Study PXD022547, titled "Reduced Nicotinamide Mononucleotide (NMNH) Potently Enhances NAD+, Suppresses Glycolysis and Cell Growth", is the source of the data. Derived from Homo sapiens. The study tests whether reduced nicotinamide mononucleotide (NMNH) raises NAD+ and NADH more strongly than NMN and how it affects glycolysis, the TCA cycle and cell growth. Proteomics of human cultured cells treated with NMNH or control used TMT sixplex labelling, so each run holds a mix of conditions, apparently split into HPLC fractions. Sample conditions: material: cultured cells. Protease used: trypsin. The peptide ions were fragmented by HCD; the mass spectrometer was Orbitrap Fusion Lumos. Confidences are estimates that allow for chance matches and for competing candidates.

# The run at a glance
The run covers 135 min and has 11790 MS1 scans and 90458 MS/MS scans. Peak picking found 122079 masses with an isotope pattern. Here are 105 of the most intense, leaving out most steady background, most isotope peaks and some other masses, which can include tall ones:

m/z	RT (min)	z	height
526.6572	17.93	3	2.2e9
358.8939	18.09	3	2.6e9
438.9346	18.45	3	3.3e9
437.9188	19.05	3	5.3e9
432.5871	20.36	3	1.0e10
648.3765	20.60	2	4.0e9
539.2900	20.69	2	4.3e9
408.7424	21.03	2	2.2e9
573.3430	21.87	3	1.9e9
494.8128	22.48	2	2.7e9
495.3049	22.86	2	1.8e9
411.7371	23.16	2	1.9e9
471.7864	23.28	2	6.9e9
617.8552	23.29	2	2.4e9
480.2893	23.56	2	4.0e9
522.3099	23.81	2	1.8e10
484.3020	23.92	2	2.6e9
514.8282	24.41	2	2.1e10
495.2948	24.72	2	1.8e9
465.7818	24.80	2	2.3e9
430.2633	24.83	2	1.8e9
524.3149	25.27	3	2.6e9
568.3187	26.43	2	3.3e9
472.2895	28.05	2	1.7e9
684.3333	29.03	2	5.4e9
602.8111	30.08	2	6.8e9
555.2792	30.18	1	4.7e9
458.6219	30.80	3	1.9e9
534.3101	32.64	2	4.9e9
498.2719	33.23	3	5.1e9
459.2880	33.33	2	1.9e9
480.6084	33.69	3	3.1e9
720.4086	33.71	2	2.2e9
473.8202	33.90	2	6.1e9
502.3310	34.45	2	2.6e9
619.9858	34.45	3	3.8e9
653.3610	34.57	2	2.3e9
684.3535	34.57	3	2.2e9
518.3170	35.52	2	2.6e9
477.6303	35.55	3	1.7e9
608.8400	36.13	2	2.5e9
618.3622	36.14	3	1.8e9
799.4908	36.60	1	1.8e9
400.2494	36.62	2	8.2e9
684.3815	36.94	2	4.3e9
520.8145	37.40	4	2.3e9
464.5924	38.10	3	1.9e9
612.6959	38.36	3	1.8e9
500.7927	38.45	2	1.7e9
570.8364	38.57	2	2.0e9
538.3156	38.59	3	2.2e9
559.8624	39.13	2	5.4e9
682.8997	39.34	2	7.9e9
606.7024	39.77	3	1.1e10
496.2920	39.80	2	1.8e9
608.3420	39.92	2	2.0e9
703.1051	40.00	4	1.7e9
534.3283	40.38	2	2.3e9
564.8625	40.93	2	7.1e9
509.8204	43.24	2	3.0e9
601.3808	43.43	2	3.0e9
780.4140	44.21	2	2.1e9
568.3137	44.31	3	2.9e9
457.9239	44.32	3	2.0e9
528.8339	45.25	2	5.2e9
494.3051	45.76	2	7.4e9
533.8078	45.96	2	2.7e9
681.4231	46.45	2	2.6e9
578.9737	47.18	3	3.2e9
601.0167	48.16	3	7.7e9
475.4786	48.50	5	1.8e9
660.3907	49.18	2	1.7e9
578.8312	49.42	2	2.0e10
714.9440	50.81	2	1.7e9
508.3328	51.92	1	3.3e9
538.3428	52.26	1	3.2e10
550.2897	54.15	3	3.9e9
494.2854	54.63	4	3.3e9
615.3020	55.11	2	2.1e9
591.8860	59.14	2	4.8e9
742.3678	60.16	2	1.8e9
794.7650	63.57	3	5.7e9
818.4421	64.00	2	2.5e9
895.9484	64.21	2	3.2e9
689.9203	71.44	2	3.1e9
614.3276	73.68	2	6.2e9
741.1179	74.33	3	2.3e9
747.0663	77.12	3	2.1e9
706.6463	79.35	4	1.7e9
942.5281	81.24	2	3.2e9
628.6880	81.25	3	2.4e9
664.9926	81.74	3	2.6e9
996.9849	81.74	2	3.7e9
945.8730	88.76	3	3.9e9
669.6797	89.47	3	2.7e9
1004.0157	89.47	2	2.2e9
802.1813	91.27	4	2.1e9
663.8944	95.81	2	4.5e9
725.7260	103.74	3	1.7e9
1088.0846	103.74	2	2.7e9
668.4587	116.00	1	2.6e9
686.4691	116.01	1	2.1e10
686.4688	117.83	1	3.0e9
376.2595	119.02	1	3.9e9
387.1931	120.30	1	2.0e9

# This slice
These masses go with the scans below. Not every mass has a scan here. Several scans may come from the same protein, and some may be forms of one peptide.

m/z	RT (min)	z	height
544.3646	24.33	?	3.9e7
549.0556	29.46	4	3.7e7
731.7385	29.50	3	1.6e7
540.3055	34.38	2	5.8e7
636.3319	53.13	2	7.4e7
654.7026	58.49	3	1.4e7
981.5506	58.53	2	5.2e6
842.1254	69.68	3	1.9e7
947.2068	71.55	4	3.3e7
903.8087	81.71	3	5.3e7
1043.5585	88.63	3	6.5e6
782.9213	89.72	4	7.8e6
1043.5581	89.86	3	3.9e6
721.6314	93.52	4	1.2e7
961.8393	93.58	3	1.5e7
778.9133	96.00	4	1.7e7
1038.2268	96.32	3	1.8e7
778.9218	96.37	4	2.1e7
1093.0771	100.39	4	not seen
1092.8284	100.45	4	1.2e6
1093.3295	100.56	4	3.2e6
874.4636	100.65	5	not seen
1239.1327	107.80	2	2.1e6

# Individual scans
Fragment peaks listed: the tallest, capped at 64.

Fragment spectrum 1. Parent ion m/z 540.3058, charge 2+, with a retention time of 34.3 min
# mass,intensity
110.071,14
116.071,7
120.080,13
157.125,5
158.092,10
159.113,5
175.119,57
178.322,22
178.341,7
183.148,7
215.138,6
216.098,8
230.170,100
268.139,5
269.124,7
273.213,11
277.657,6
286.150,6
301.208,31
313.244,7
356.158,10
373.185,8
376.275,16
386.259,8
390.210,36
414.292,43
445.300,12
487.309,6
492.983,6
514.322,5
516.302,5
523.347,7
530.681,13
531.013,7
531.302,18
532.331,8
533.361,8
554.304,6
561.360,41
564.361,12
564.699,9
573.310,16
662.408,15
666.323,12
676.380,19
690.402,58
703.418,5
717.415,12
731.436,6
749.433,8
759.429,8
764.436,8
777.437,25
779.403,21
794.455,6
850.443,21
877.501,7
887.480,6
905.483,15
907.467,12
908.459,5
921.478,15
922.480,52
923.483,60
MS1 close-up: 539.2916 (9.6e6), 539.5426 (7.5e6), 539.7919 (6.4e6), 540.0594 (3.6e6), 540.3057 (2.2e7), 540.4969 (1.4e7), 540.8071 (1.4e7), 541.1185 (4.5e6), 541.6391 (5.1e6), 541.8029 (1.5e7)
Candidate: [TMT6plex]-ALFESQR 0.99
Annotated peaks:
tag ion 230.170
b4 690.402
y1 175.119
b2 414.292
b3 561.360
y3 390.210
b1 301.208
b5 777.437
y6 779.403
precursor-H2O²⁺ 531.302
a4 662.408
b6 905.483
imm F 120.080
y5 666.323
a1 273.213
y1-NH3 158.092
int SQ 216.098
b5-H2O 759.429
a3 533.361
y3-NH3 373.185
a6 877.501
y2-NH3 286.150
b6-H2O 887.480

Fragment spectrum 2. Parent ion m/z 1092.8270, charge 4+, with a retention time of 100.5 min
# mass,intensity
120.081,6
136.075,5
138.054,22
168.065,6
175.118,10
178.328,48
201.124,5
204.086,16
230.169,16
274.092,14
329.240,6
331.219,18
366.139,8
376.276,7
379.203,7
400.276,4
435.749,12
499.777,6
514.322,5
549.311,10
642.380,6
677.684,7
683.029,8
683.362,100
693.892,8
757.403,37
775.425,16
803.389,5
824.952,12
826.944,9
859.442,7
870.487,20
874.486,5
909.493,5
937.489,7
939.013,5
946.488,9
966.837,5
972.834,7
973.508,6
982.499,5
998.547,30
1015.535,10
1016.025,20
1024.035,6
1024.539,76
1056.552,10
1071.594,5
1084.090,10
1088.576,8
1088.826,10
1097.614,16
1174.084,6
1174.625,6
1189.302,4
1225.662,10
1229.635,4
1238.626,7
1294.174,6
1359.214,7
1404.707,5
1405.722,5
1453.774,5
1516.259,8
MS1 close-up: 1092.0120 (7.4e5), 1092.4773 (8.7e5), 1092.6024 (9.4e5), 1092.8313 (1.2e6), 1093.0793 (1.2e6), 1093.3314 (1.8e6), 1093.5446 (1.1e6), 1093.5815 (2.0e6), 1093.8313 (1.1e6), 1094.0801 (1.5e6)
Candidate: [TMT6plex]-VANQDLQVQLDQALQQALDPNSK[TMT6plex]GNSLFAEVEDRR 0.90
Annotated peaks:
y16³⁺ 683.362
y16²⁺ 1024.539
b5 757.403
b7 998.547
y16-NH3²⁺ 1016.025
b6 870.487
y2 331.219
b8 1097.614
tag ion 230.169
y1 175.118
precursor-NH3⁴⁺ M+1 1088.826
b9 1225.662
y16-H2O²⁺ 1015.535
precursor-NH3⁴⁺ 1088.576
b1 329.240
imm F 120.081
b4 642.380
int SL 201.124
b3 514.322
b11 1453.774
y20-NH3²⁺ 1229.635
b2 400.276

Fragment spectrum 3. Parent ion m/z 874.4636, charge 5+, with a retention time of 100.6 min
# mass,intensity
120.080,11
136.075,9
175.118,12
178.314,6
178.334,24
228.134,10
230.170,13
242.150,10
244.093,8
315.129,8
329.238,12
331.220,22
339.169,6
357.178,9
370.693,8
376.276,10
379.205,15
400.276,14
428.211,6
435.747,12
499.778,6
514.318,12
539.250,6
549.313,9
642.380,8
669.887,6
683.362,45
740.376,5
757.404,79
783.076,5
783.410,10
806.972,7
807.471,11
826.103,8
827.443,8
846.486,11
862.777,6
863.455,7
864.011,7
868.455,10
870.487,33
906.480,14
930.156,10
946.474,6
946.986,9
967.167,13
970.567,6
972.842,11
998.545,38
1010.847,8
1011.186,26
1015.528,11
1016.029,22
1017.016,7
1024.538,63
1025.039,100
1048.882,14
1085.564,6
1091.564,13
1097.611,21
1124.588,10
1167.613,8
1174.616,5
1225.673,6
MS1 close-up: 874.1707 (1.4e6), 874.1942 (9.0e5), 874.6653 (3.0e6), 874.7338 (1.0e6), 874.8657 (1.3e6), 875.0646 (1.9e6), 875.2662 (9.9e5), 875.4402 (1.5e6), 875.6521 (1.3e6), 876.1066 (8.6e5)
The same neutral mass as scan 2, at another charge and at about the same time. Recurring here: that scan's b6, b7, b8, b9, y1, y2, y16²⁺ and y16³⁺.
Candidate: [TMT6plex]-VANQDLQVQLDQALQQALDPNSK[TMT6plex]GNSLFAEVEDRR 0.90
Annotated peaks:
y16²⁺ M+1 1025.039
b5 757.404
y16²⁺ 1024.538
y16³⁺ 683.362
b7 998.545
b6 870.487
y25³⁺ M+1 1011.186
y2 331.220
y16-NH3²⁺ 1016.029
b8 1097.611
b2 400.276
tag ion 230.170
y1 175.118
b3 514.318
b1 329.238
imm F 120.080
y16-H2O²⁺ 1015.528
y21³⁺ 868.455
int QV 228.134
y19³⁺ M+1 783.410
int LQ 242.150
int QDL 357.178
b4 642.380
y25³⁺ 1010.847
int DQA 315.129
int QD 244.093
b9 1225.673
int LDQA 428.211
y19³⁺ 783.076
b5-NH3 740.376

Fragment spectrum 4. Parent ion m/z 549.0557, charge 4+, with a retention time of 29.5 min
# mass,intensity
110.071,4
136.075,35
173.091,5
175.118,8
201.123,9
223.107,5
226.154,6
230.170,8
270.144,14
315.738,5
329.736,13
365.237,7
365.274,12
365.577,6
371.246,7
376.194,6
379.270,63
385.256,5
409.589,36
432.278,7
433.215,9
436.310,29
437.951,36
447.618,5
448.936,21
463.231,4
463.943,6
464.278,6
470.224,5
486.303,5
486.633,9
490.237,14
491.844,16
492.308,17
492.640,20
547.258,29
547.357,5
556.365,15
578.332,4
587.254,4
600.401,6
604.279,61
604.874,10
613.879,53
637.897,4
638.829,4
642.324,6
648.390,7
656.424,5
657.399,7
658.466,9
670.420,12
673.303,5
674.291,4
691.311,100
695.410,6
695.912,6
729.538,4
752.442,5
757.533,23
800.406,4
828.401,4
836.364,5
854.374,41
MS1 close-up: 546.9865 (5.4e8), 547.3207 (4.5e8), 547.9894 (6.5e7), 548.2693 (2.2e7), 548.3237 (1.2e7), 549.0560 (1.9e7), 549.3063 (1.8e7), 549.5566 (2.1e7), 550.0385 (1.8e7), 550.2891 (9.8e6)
Candidate: [TMT6plex]-KAVPK[TMT6plex]EDIYSGGGGGGSR 0.65; alternatively K[TMT6plex]AVPK[TMT6plex]EDIYSGGGGGGSR 0.30
Annotated peaks (top candidate):
y9 691.311
y8 604.279
b7²⁺ 613.879
y10 854.374
b7³⁺ 409.589
imm Y 136.075
y7 547.258
b5²⁺ 491.844
b6²⁺ 556.365
y6 490.237
b8²⁺ 670.420
b7-H2O²⁺ 604.874
y5 433.215
tag ion 230.170
y1 175.118
b6³⁺ 371.246
y4 376.194
y9-H2O 673.303
b6-H2O²⁺ 547.357
y10-H2O 836.364
y8-NH3 587.254
y9-NH3 674.291

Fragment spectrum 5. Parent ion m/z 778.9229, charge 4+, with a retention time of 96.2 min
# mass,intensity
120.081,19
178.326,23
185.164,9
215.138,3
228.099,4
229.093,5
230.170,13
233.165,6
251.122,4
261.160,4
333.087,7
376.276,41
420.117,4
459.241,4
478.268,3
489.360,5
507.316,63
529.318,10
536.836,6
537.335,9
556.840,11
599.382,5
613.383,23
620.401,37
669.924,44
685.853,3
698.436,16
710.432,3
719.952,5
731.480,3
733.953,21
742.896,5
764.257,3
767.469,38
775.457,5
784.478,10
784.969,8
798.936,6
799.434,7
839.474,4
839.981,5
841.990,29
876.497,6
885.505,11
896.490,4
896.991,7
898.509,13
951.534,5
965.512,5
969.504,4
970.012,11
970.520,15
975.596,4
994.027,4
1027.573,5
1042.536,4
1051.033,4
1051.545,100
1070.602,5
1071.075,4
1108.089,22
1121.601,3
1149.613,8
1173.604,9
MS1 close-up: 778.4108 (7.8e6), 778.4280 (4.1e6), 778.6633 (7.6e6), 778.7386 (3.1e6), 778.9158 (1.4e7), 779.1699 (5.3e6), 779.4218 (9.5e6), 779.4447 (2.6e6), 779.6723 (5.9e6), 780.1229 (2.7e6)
Candidate: [TMT6plex]-GLEPEK[TMT6plex]IIGATDSC[Carbamidomethyl]GDLMFLMK[TMT6plex] 0.99
Annotated peaks:
b16²⁺ 1051.545
y2 507.316
b8²⁺ 669.924
y1 376.276
y4 767.469
y3 620.401
b12²⁺ 841.990
b7²⁺ 613.383
b17²⁺ 1108.089
b10²⁺ 733.953
imm F 120.081
b9²⁺ 698.436
tag ion 230.170
y5 898.509
b13²⁺ 885.505
b6²⁺ 556.840
b3 529.318
b11²⁺ 784.478
b18²⁺ 1173.604
int C[Carbamidomethyl]GD 333.087
int FL-CO 233.165
b13-H2O²⁺ 876.497
b16-H2O²⁺ 1042.536
b15²⁺ 994.027
int FL 261.160
int DSC[Carbamidomethyl]G 420.117

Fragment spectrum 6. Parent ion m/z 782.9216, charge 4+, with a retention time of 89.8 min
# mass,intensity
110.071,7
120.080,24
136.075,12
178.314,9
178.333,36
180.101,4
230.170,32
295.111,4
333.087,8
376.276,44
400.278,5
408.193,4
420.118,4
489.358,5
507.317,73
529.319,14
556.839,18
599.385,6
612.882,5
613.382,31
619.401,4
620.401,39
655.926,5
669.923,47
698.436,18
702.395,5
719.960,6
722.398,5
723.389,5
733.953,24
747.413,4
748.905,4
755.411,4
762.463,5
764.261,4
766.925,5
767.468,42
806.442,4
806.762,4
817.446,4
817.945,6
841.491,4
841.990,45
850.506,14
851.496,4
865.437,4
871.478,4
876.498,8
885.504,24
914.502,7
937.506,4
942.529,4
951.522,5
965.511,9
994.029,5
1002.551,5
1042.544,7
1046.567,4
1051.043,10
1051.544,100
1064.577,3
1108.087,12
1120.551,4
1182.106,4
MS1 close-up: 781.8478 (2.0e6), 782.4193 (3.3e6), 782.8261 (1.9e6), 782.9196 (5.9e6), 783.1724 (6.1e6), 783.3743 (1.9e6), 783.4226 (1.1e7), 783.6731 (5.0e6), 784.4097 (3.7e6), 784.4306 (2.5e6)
Relative to scan 5, the neutral mass is about 15.99 Da heavier. Shared peaks include that scan's b13²⁺, b15²⁺, b16²⁺, b17²⁺, y1, y2, y3 and y4. Moved by the same mass: that scan's y5 to 914.502.
Candidate: [TMT6plex]-GLEPEK[TMT6plex]IIGATDSC[Carbamidomethyl]GDLM[Oxidation]FLMK[TMT6plex] 0.99
Annotated peaks:
b16²⁺ 1051.544
y2 507.317
b8²⁺ 669.923
b12²⁺ 841.990
y1 376.276
y4 767.468
y3 620.401
tag ion 230.170
b7²⁺ 613.382
imm F 120.080
b13²⁺ 885.504
b10²⁺ 733.953
b6²⁺ 556.839
b9²⁺ 698.436
b3 529.319
y5-CH4SO 850.506
b17²⁺ 1108.087
b13-H2O²⁺ 876.498
int C[Carbamidomethyl]GD 333.087
b16-H2O²⁺ 1042.544
y5 914.502
precursor-CH4SO⁴⁺ 766.925
b2 400.278
b15²⁺ 994.029
b5 755.411
int LM[Oxidation]F 408.193
int M[Oxidation]F 295.111
int DSC[Carbamidomethyl]G 420.118

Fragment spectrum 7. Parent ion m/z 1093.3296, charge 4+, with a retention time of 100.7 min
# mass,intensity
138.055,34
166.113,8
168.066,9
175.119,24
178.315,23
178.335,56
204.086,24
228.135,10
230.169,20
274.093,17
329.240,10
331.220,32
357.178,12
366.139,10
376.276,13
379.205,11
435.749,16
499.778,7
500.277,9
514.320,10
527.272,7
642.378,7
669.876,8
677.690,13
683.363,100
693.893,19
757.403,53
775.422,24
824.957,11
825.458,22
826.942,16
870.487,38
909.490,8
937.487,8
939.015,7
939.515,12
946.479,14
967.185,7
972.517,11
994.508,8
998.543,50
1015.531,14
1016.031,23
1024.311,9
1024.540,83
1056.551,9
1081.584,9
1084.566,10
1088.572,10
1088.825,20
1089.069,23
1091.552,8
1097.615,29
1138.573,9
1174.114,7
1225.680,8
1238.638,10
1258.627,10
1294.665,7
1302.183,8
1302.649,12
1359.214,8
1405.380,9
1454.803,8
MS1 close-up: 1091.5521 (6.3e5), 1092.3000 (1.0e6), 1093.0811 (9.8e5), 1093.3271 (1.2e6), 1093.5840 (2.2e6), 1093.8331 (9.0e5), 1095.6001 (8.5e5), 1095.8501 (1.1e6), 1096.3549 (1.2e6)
Candidate: [TMT6plex]-VANQDLQVQLDQALQQALDPNSK[TMT6plex]GNSLFAEVEDRR as its M+2 isotope 0.85
Annotated peaks:
y16³⁺ 683.363
y16²⁺ 1024.540
b5 757.403
b7 998.543
b6 870.487
y2 331.220
b8 1097.615
y1 175.119
y16-NH3²⁺ 1016.031
precursor-NH3⁴⁺ M+2 1089.069
tag ion 230.169
precursor-NH3⁴⁺ M+1 1088.825
y16-H2O²⁺ 1015.531
int QDL 357.178
y24³⁺ 972.517
int QV 228.135
precursor-NH3⁴⁺ 1088.572
b1 329.240
b3 514.320
y21²⁺ 1302.183
y2²⁺ 166.113
b9 1225.680
y19²⁺ 1174.114
b4 642.378

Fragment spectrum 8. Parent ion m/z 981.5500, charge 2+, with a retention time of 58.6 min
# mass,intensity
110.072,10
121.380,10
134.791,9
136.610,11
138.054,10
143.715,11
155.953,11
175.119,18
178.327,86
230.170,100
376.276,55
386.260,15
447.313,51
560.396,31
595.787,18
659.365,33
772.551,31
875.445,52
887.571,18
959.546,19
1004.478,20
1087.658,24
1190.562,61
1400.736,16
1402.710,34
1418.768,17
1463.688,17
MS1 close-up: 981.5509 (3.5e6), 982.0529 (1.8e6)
Candidate: WK[TMT6plex]DTDEADLVLAK[TMT6plex] 0.98
Annotated peaks:
tag ion 230.170
b8 1190.562
y1 376.276
b5 875.445
y2 447.313
b10 1402.710
b3 659.365
y3 560.396
y5 772.551
y8 1087.658
b6 1004.478
y6 887.571
b8²⁺ 595.787
y11 1418.768
y11-H2O 1400.736

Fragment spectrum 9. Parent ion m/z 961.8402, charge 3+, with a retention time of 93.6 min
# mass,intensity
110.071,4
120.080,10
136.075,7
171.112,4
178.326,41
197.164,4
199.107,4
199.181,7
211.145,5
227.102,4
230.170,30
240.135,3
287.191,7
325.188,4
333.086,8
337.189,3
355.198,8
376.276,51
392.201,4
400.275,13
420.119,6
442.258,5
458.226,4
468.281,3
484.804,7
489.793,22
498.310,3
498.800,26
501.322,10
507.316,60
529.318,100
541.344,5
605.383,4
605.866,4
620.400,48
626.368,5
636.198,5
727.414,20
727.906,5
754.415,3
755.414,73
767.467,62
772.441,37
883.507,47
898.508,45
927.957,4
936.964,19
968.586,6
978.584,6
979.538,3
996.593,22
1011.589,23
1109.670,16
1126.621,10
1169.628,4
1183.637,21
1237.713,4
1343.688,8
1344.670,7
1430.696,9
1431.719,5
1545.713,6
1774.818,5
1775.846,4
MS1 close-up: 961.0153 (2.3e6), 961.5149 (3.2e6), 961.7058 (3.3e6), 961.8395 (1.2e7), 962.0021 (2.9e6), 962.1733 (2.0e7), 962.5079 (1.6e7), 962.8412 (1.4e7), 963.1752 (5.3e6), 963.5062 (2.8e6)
Relative to scan 5, the neutral mass is about 229.16 Da lighter. The peaks in common include scan 5's y1, y2, y3, y4 and y5. Moved by the same mass, divided by the ion's charge: that scan's b6²⁺ to 442.258, b7²⁺ to 498.800, b12²⁺ to 727.414, b16²⁺ to 936.964.
Candidate: GLEPEK[TMT6plex]IIGATDSC[Carbamidomethyl]GDLMFLMK[TMT6plex] 0.99
Annotated peaks:
y4 767.467
y2 507.316
y1 376.276
y3 620.400
b6 883.507
y5 898.508
tag ion 230.170
b7²⁺ 498.800
y6 1011.589
b7-H2O²⁺ 489.793
b7 996.593
y8 1183.637
b12²⁺ 727.414
b16²⁺ 936.964
b8 1109.670
imm F 120.080
y7 1126.621
y10 1430.696
y9 1343.688
int C[Carbamidomethyl]GD 333.086
int DSC[Carbamidomethyl]G 420.119
b7-H2O 978.584
y11 1545.713
y14 1774.818
b6²⁺ 442.258
b16-H2O²⁺ 927.957
int EP-CO 199.107
int EP 227.102
int LMF 392.201
b2 171.112

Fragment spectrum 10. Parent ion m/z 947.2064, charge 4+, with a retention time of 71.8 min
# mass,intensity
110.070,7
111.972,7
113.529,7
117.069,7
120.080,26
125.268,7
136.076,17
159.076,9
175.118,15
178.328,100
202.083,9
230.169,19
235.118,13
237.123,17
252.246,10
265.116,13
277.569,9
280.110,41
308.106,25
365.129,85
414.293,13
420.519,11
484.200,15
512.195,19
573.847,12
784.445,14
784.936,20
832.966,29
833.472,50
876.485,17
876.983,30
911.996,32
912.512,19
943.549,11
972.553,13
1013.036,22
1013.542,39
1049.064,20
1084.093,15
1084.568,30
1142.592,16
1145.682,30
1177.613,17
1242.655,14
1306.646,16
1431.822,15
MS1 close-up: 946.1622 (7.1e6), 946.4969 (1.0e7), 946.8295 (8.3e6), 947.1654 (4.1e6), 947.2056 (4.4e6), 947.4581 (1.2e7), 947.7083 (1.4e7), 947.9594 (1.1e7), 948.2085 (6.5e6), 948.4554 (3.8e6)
Candidate: C[Carbamidomethyl]FGFVTYSNVEEADAAMAASPHAVDGNTVELK[TMT6plex]R 0.90
Annotated peaks:
b3 365.129
y13²⁺ M+1 833.472
a2 280.110
y17²⁺ M+1 1013.542
y15²⁺ 911.996
y8 1145.682
y14²⁺ M+1 876.983
y13²⁺ 832.966
imm F 120.080
b2 308.106
y17²⁺ 1013.036
b4 512.195
tag ion 230.169
y14²⁺ 876.485
int TY-CO 237.123
imm Y 136.076
a4 484.200
y1 175.118
y19²⁺ 1084.093
y12²⁺ 784.445
int PH 235.118
int TY 265.116
int AS 159.076
int SN 202.083
imm H 110.070

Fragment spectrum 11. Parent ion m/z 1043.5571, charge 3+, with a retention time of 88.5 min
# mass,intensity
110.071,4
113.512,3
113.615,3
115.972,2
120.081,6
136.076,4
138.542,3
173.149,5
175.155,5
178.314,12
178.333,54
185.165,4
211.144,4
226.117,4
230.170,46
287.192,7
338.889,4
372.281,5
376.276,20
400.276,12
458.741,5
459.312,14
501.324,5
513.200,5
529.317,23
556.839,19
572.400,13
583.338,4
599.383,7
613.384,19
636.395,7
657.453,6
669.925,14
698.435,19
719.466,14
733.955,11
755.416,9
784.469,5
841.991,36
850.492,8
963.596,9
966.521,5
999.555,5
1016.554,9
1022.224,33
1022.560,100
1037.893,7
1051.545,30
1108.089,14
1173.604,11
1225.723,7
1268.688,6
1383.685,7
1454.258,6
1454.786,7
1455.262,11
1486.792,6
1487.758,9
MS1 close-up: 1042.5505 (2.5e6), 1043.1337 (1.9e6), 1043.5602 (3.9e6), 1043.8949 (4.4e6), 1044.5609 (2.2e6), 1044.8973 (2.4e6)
Same neutral mass as scan 6, in a different charge state. A modification may sit on another residue here, which would move the fragments between the two sites. Recurring here: that scan's b7²⁺, b8²⁺, b9²⁺, b10²⁺, b12²⁺, b16²⁺, b17²⁺ and y1.
Candidate: [TMT6plex]-GLEPEK[TMT6plex]IIGATDSC[Carbamidomethyl]GDLMFLM[Oxidation]K[TMT6plex] 0.98
Annotated peaks:
precursor-CH4SO³⁺ M+1 1022.560
tag ion 230.170
b12²⁺ 841.991
precursor-CH4SO³⁺ 1022.224
b16²⁺ 1051.545
b3 529.317
y1 376.276
b6²⁺ 556.839
b9²⁺ 698.435
b7²⁺ 613.384
b17²⁺ 1108.089
b8²⁺ 669.925
y4-CH4SO 719.466
y2-CH4SO 459.312
y3-CH4SO 572.400
b2 400.276
b10²⁺ 733.955
b18²⁺ 1173.604
y6-CH4SO 963.596
b5 755.416
precursor-NH3³⁺ 1037.893
b1 287.192
y3 636.395
imm F 120.081
a2 372.281
b11²⁺ 784.469
a3 501.324

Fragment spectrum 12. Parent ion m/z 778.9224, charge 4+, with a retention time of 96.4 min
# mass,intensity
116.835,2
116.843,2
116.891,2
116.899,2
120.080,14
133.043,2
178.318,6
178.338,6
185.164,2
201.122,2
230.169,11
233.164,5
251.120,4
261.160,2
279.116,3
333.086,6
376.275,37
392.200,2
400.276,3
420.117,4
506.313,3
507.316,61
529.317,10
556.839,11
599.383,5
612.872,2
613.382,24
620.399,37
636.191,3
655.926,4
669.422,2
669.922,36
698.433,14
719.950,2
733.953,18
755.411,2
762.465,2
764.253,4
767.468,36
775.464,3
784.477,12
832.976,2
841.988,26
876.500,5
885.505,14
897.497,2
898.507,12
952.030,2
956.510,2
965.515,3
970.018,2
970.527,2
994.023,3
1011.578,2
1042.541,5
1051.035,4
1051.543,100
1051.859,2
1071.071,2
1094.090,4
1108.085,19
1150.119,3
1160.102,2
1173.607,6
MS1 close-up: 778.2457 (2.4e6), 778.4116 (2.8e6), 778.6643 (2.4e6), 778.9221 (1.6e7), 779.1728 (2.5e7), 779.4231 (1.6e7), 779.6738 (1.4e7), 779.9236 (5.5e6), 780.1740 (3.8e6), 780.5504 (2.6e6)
Same precursor as scan 5 and at about the same time. The peaks in common include that scan's b16²⁺, b17²⁺, b18²⁺, y1, y2, y3, y4 and y5.
Candidate: [TMT6plex]-GLEPEK[TMT6plex]IIGATDSC[Carbamidomethyl]GDLMFLMK[TMT6plex] 0.99
Annotated peaks:
b16²⁺ 1051.543
y2 507.316
y3 620.399
y1 376.275
b8²⁺ 669.922
y4 767.468
b12²⁺ 841.988
b7²⁺ 613.382
b17²⁺ 1108.085
b10²⁺ 733.953
b9²⁺ 698.433
b13²⁺ 885.505
imm F 120.080
y5 898.507
b11²⁺ 784.477
b6²⁺ 556.839
tag ion 230.169
b3 529.317
b18²⁺ 1173.607
int C[Carbamidomethyl]GD 333.086
b13-H2O²⁺ 876.500
int FL-CO 233.164
b16-H2O²⁺ 1042.541
int DSC[Carbamidomethyl]G 420.117
int MF-CO 251.120
b14²⁺ 965.515
b11-H2O²⁺ 775.464
b2 400.276
int MF 279.116
b15²⁺ 994.023
b5 755.411
imm C(cam) 133.043
int FL 261.160
int LMF 392.200
b12-H2O²⁺ 832.976
b14-H2O²⁺ 956.510

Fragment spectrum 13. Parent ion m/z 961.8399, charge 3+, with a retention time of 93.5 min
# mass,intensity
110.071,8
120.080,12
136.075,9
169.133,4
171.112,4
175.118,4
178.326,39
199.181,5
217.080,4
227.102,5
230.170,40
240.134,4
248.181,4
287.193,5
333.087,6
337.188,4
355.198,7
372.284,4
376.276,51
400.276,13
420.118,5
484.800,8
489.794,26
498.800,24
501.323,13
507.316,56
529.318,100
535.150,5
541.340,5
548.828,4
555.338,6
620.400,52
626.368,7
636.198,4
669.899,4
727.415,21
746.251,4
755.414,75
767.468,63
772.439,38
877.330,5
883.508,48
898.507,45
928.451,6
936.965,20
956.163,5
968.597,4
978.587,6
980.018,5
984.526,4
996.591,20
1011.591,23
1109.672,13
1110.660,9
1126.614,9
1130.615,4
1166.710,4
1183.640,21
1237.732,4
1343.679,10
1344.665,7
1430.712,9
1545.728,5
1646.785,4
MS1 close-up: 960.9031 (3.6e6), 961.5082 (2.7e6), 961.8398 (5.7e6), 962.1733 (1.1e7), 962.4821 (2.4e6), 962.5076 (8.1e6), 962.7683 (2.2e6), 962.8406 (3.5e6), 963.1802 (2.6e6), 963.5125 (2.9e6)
Same precursor as scan 9 and at about the same time. Recurring here: scan 9's y4, y5, y6, y7, y8, y9, y10 and y11.
Candidate: GLEPEK[TMT6plex]IIGATDSC[Carbamidomethyl]GDLMFLMK[TMT6plex] 0.99
Annotated peaks:
y4 767.468
y2 507.316
y3 620.400
y1 376.276
b6 883.508
y5 898.507
tag ion 230.170
b7-H2O²⁺ 489.794
b7²⁺ 498.800
y6 1011.591
b12²⁺ 727.415
y8 1183.640
b16²⁺ 936.965
b7 996.591
b8 1109.672
imm F 120.080
y9 1343.679
y10 1430.712
y7 1126.614
int C[Carbamidomethyl]GD 333.087
b7-H2O 978.587
b8²⁺ 555.338
b16-NH3²⁺ 928.451
int EP 227.102
y11 1545.728
precursor-NH3³⁺ 956.163
int DSC[Carbamidomethyl]G 420.118
y12 1646.785
b9 1166.710
a7 968.597
b10 1237.732
b11²⁺ 669.899
b2 171.112
int TD 217.080

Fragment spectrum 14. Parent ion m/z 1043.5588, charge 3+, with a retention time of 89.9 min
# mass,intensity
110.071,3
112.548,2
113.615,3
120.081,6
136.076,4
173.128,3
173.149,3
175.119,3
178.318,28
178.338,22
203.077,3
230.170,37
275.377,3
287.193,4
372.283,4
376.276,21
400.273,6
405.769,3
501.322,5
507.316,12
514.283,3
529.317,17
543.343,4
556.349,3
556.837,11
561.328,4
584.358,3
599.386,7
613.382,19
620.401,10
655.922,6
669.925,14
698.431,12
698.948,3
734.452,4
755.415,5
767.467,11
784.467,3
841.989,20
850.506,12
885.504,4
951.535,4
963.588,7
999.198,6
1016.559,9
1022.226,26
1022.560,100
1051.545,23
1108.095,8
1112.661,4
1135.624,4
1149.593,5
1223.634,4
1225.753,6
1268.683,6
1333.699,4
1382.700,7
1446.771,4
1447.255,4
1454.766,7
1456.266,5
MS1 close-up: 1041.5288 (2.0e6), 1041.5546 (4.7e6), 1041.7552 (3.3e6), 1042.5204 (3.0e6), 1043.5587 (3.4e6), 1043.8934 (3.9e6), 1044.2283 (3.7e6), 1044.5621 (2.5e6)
Same neutral mass as scan 6, at another charge and at about the same time. Shared peaks include that scan's b12²⁺, b13²⁺, b16²⁺, b17²⁺, y1, y2, y3 and y4.
Candidate: [TMT6plex]-GLEPEK[TMT6plex]IIGATDSC[Carbamidomethyl]GDLM[Oxidation]FLMK[TMT6plex] 0.99
Annotated peaks:
tag ion 230.170
precursor-CH4SO³⁺ 1022.226
b16²⁺ 1051.545
y1 376.276
b12²⁺ 841.989
b7²⁺ 613.382
b3 529.317
b8²⁺ 669.925
b9²⁺ 698.431
y2 507.316
y5-CH4SO 850.506
y4 767.467
b6²⁺ 556.837
y3 620.401
b17²⁺ 1108.095
y6-CH4SO 963.588
y10-CH4SO 1382.700
b7 1225.753
b2 400.273
imm F 120.081
a3 501.322
b5 755.415
b1 287.193
b13²⁺ 885.504
b6 1112.661
a2 372.283
b11²⁺ 784.467
int PEK[TMT6plex] 584.358

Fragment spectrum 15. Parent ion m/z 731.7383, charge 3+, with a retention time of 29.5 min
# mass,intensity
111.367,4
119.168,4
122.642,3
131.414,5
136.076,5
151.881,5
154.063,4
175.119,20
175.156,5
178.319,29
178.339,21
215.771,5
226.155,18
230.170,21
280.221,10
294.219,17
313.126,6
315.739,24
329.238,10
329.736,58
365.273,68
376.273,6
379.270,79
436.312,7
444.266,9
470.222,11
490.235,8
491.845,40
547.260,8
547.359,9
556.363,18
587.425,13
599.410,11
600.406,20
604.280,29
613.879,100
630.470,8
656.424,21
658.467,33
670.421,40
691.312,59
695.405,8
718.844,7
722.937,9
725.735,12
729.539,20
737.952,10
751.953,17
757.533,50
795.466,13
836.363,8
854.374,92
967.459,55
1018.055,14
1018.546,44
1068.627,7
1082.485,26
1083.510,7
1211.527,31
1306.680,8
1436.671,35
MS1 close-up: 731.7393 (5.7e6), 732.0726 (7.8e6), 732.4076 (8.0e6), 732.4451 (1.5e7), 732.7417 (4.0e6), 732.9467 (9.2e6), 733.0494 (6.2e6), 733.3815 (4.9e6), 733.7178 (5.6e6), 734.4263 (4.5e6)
Candidate: [TMT6plex]-KAVPK[TMT6plex]EDIYSGGGGGGSR 0.95
Annotated peaks:
b7²⁺ 613.879
y10 854.374
y9 691.312
y11 967.459
b8²⁺ 670.421
b5²⁺ 491.845
y13 1211.527
y8 604.280
y12 1082.485
tag ion 230.170
y1 175.119
b6²⁺ 556.363
b9²⁺ 751.953
b10²⁺ 795.466
precursor-H2O³⁺ 725.735
b6-H2O²⁺ 547.359
y10-H2O 836.363
y7 547.260
y6 490.235
imm Y 136.076

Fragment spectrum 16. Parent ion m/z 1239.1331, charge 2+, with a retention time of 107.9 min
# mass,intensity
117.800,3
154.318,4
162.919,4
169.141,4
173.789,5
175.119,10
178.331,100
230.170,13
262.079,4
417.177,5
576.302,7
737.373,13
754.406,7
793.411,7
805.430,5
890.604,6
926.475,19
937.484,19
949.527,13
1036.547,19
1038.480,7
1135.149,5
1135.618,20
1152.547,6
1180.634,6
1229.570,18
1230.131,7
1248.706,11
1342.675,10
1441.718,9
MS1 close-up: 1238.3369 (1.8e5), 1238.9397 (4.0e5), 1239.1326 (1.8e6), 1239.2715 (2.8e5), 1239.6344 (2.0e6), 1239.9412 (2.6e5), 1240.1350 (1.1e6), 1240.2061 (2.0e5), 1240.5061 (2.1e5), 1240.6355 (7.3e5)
Candidate: no reliable match

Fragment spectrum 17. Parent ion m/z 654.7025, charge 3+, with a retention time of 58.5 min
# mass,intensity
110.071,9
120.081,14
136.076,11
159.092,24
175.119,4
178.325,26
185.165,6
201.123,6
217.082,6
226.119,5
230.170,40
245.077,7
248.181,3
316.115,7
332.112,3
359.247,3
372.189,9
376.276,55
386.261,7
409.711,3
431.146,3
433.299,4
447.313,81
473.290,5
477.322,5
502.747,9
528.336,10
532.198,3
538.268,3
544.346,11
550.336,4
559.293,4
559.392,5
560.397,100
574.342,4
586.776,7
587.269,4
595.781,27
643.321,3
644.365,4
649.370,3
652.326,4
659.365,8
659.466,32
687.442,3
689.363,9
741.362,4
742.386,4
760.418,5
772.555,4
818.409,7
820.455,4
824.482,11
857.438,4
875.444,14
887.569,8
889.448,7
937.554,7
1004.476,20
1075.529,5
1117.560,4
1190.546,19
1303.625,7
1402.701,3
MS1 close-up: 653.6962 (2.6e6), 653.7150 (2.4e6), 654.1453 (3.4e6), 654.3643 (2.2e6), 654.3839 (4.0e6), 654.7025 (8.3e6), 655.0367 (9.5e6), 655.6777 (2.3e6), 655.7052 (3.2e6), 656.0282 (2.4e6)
The same neutral mass as scan 8, in a different charge state and at about the same time. Recurring here: scan 8's b8, b8²⁺, b10, y1, y2, y3, y5 and y6.
Candidate: WK[TMT6plex]DTDEADLVLAK[TMT6plex] 0.99
Annotated peaks:
y3 560.397
y2 447.313
y1 376.276
tag ion 230.170
y4 659.466
b8²⁺ 595.781
imm W 159.092
b6 1004.476
b8 1190.546
b5 875.444
b2 544.346
int K[TMT6plex]DTD 689.363
b6²⁺ 502.747
y6 887.569
b3 659.365
int DE 245.077
b8-H2O²⁺ 586.776
int DEA 316.115
b9 1303.625
int DT 217.082
b4 760.418
b7 1075.529
int K[TMT6plex]D 473.290
y5 772.555
int K[TMT6plex]DT 574.342
b9²⁺ 652.326
b5-H2O 857.438
b8-NH3²⁺ 587.269
b9-H2O²⁺ 643.321
b7²⁺ 538.268
y1-NH3 359.247
b10 1402.701
int DTD 332.112

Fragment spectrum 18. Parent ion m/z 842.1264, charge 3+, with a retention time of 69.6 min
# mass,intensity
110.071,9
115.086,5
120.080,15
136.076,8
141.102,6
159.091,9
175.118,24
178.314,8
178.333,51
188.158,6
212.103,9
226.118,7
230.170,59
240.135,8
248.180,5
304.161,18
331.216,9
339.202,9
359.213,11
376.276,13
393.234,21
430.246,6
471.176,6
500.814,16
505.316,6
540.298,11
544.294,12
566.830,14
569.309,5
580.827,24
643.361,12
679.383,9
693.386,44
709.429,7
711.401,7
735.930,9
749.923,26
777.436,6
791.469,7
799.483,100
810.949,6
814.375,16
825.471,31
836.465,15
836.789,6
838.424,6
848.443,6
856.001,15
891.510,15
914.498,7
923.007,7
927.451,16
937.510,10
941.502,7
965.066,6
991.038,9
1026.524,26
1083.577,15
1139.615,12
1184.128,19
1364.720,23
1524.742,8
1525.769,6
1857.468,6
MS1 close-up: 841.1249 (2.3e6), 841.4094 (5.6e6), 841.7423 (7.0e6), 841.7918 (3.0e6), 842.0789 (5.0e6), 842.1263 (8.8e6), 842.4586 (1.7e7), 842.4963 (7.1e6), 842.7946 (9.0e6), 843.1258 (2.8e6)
Candidate: [TMT6plex]-EANVK[TMT6plex]C[Carbamidomethyl]PQIVIAFYEER 0.99
Annotated peaks:
tag ion 230.170
b8²⁺ 693.386
b9²⁺ 749.923
y8 1026.524
b6²⁺ 580.827
y1 175.118
y11 1364.720
y2 304.161
y6 814.375
b5²⁺ 500.814
y7 927.451
precursor-NH3³⁺ 836.465
y16²⁺ 1083.577
b12²⁺ 891.510
b11²⁺ 856.001
imm F 120.080
b4 643.361
y9 1139.615
b3 544.294
b1 359.213
a1 331.216
y14²⁺ 991.038
int PQI 339.202
imm Y 136.076
y12 1524.742
y13²⁺ 941.502
int PQ 226.118
b13²⁺ 965.066
b2 430.246

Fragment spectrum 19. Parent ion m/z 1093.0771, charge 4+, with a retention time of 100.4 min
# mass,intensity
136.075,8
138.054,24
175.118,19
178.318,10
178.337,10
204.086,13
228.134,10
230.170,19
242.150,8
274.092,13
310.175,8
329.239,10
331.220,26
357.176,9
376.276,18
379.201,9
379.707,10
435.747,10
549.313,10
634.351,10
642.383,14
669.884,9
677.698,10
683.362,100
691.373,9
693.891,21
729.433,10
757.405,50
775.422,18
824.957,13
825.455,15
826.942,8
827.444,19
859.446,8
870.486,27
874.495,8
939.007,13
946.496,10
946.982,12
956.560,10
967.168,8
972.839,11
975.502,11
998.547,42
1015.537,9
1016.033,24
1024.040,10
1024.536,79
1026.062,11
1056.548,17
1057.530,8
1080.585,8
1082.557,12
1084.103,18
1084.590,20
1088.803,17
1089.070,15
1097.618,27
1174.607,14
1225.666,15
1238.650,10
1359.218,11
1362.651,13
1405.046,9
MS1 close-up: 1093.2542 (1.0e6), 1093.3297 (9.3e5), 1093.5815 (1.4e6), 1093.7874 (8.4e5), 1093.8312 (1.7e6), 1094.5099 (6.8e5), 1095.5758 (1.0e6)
Candidate: [TMT6plex]-VANQDLQVQLDQALQQALDPNSK[TMT6plex]GNSLFAEVEDRR as its M+1 isotope 0.60; alternatively [TMT6plex]-VANQDLQVQLDQALQQALDPN[Deamidated]SK[TMT6plex]GNSLFAEVEDRR 0.05
Annotated peaks (top candidate):
y16³⁺ 683.362
y16²⁺ 1024.536
b5 757.405
b7 998.547
b8 1097.618
b6 870.486
y2 331.220
y16-NH3²⁺ 1016.033
tag ion 230.170
y1 175.118
b9 1225.666
b4 642.383
b1 329.239
int QV 228.134
int QDL 357.176
y16-H2O²⁺ 1015.537
b8-NH3 1080.585
int LQ 242.150

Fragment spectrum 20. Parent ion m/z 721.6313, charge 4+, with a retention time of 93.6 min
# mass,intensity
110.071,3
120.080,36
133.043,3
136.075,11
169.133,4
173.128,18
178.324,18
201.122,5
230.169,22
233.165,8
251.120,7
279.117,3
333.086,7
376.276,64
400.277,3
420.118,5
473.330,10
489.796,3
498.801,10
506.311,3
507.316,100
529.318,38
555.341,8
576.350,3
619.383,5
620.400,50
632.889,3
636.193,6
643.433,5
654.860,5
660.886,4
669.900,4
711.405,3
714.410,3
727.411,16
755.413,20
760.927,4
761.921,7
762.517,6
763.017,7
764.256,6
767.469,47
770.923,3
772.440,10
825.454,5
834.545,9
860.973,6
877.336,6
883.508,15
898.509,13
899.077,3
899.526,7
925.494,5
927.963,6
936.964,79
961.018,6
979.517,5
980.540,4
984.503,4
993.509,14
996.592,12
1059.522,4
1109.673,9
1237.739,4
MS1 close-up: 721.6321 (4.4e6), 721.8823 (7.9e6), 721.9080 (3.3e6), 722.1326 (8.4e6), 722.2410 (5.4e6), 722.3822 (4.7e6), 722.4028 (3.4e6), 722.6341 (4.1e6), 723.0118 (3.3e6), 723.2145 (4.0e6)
Same neutral mass as scan 13, at another charge and at about the same time. Recurring here: scan 13's b11²⁺, b12²⁺, b16²⁺, y1, y2, y3, y4 and y5.
Candidate: GLEPEK[TMT6plex]IIGATDSC[Carbamidomethyl]GDLMFLMK[TMT6plex] 0.99
Annotated peaks:
y2 507.316
b16²⁺ 936.964
y1 376.276
y3 620.400
y4 767.469
imm F 120.080
tag ion 230.169
b12²⁺ 727.411
b6 883.508
b17²⁺ 993.509
y5 898.509
b7 996.592
b7²⁺ 498.801
b8 1109.673
b8²⁺ 555.341
b13-H2O²⁺ 761.921
int C[Carbamidomethyl]GD 333.086
int MF-CO 251.120
b16-H2O²⁺ 927.963
int DSC[Carbamidomethyl]G 420.118
b17-H2O²⁺ 984.503
b11-H2O²⁺ 660.886
b11²⁺ 669.900
b10 1237.739
b13²⁺ 770.923
int MF 279.117
b7-H2O²⁺ 489.796
imm C(cam) 133.043

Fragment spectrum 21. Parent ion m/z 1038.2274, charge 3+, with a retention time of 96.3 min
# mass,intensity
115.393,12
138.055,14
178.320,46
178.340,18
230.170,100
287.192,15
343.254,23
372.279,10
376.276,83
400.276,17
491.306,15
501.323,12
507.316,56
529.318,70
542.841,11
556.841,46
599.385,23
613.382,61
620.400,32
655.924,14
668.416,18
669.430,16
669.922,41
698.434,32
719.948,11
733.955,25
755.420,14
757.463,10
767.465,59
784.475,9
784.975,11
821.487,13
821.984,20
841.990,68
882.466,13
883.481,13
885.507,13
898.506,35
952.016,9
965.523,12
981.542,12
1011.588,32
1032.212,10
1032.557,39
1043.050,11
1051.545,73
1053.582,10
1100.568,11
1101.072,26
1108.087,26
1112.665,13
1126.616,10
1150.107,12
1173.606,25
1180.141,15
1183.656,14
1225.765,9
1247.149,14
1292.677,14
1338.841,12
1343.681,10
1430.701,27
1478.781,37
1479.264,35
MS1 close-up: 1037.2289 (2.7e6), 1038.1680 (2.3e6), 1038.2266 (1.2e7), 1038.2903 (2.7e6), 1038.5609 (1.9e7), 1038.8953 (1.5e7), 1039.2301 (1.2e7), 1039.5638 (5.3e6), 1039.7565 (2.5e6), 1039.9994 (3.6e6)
Same neutral mass as scan 12, at another charge and at about the same time. The peaks in common include that scan's b16²⁺, b17²⁺, b18²⁺, y1, y2, y3, y4 and y5.
Candidate: [TMT6plex]-GLEPEK[TMT6plex]IIGATDSC[Carbamidomethyl]GDLMFLMK[TMT6plex] 0.99
Annotated peaks:
tag ion 230.170
y1 376.276
b16²⁺ 1051.545
b3 529.318
b12²⁺ 841.990
b7²⁺ 613.382
y4 767.465
y2 507.316
b6²⁺ 556.841
b8²⁺ 669.922
precursor-NH3³⁺ 1032.557
y5 898.506
y3 620.400
b9²⁺ 698.434
y6 1011.588
y10 1430.701
b17²⁺ 1108.087
b18²⁺ 1173.606
b10²⁺ 733.955
b2 400.276
b1 287.192
b19²⁺ 1247.149
b5 755.420
y19²⁺ 1292.677
y8 1183.656
b6 1112.665
b13²⁺ 885.507
b14²⁺ 965.523
b8 1338.841
a3 501.323
b11²⁺ M+1 784.975
y7 1126.616
y9 1343.681
precursor-H2O³⁺ 1032.212
a2 372.279
b7 1225.765
b11²⁺ 784.475

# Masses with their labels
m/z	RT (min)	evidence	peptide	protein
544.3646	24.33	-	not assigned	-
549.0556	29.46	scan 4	[TMT6plex]-KAVPK[TMT6plex]EDIYSGGGGGGSR (site uncertain)	HNRNPA0
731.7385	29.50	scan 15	[TMT6plex]-KAVPK[TMT6plex]EDIYSGGGGGGSR	HNRNPA0
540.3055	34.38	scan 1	[TMT6plex]-ALFESQR	SPDL1
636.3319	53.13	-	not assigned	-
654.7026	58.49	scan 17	WK[TMT6plex]DTDEADLVLAK[TMT6plex]	CBX5
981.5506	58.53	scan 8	WK[TMT6plex]DTDEADLVLAK[TMT6plex]	CBX5
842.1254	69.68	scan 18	[TMT6plex]-EANVK[TMT6plex]C[Carbamidomethyl]PQIVIAFYEER	CBX5
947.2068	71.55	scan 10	C[Carbamidomethyl]FGFVTYSNVEEADAAMAASPHAVDGNTVELK[TMT6plex]R	HNRNPA0
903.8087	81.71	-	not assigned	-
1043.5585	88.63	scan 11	[TMT6plex]-GLEPEK[TMT6plex]IIGATDSC[Carbamidomethyl]GDLMFLM[Oxidation]K[TMT6plex]	CBX5
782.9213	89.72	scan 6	[TMT6plex]-GLEPEK[TMT6plex]IIGATDSC[Carbamidomethyl]GDLM[Oxidation]FLMK[TMT6plex]	CBX5
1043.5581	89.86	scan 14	[TMT6plex]-GLEPEK[TMT6plex]IIGATDSC[Carbamidomethyl]GDLM[Oxidation]FLMK[TMT6plex]	CBX5
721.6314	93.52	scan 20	GLEPEK[TMT6plex]IIGATDSC[Carbamidomethyl]GDLMFLMK[TMT6plex]	CBX5
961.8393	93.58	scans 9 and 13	GLEPEK[TMT6plex]IIGATDSC[Carbamidomethyl]GDLMFLMK[TMT6plex]	CBX5
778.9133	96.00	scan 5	[TMT6plex]-GLEPEK[TMT6plex]IIGATDSC[Carbamidomethyl]GDLMFLMK[TMT6plex]	CBX5
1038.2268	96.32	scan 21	[TMT6plex]-GLEPEK[TMT6plex]IIGATDSC[Carbamidomethyl]GDLMFLMK[TMT6plex]	CBX5
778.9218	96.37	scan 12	[TMT6plex]-GLEPEK[TMT6plex]IIGATDSC[Carbamidomethyl]GDLMFLMK[TMT6plex]	CBX5
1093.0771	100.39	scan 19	[TMT6plex]-VANQDLQVQLDQALQQALDPNSK[TMT6plex]GNSLFAEVEDRR as its M+1 isotope (uncertain)	SPDL1, if the peptide is right
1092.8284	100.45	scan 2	[TMT6plex]-VANQDLQVQLDQALQQALDPNSK[TMT6plex]GNSLFAEVEDRR	SPDL1
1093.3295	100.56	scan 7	[TMT6plex]-VANQDLQVQLDQALQQALDPNSK[TMT6plex]GNSLFAEVEDRR as its M+2 isotope	SPDL1
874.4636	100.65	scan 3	[TMT6plex]-VANQDLQVQLDQALQQALDPNSK[TMT6plex]GNSLFAEVEDRR	SPDL1
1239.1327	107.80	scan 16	not assigned	-

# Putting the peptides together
- Scans 1, 2, 3 and 7: 2 peptides of Protein Spindly (SPDL1, Q96EA4). These scans cover residues 231-265 and 396-402 of its 605 residues. Scan 19 may belong here too.
- Scans 4, 10 and 15: 2 peptides of Heterogeneous nuclear ribonucleoprotein A0 (HNRNPA0, Q13151). These scans cover residues 49-81 and 172-189 of its 305 residues.
- Scans 5, 6, 8, 9, 11, 12, 13, 14, 17, 18, 20 and 21: 3 peptides of Chromobox protein homolog 5 (CBX5, P45973). These scans cover residues 120-171 of its 191 residues.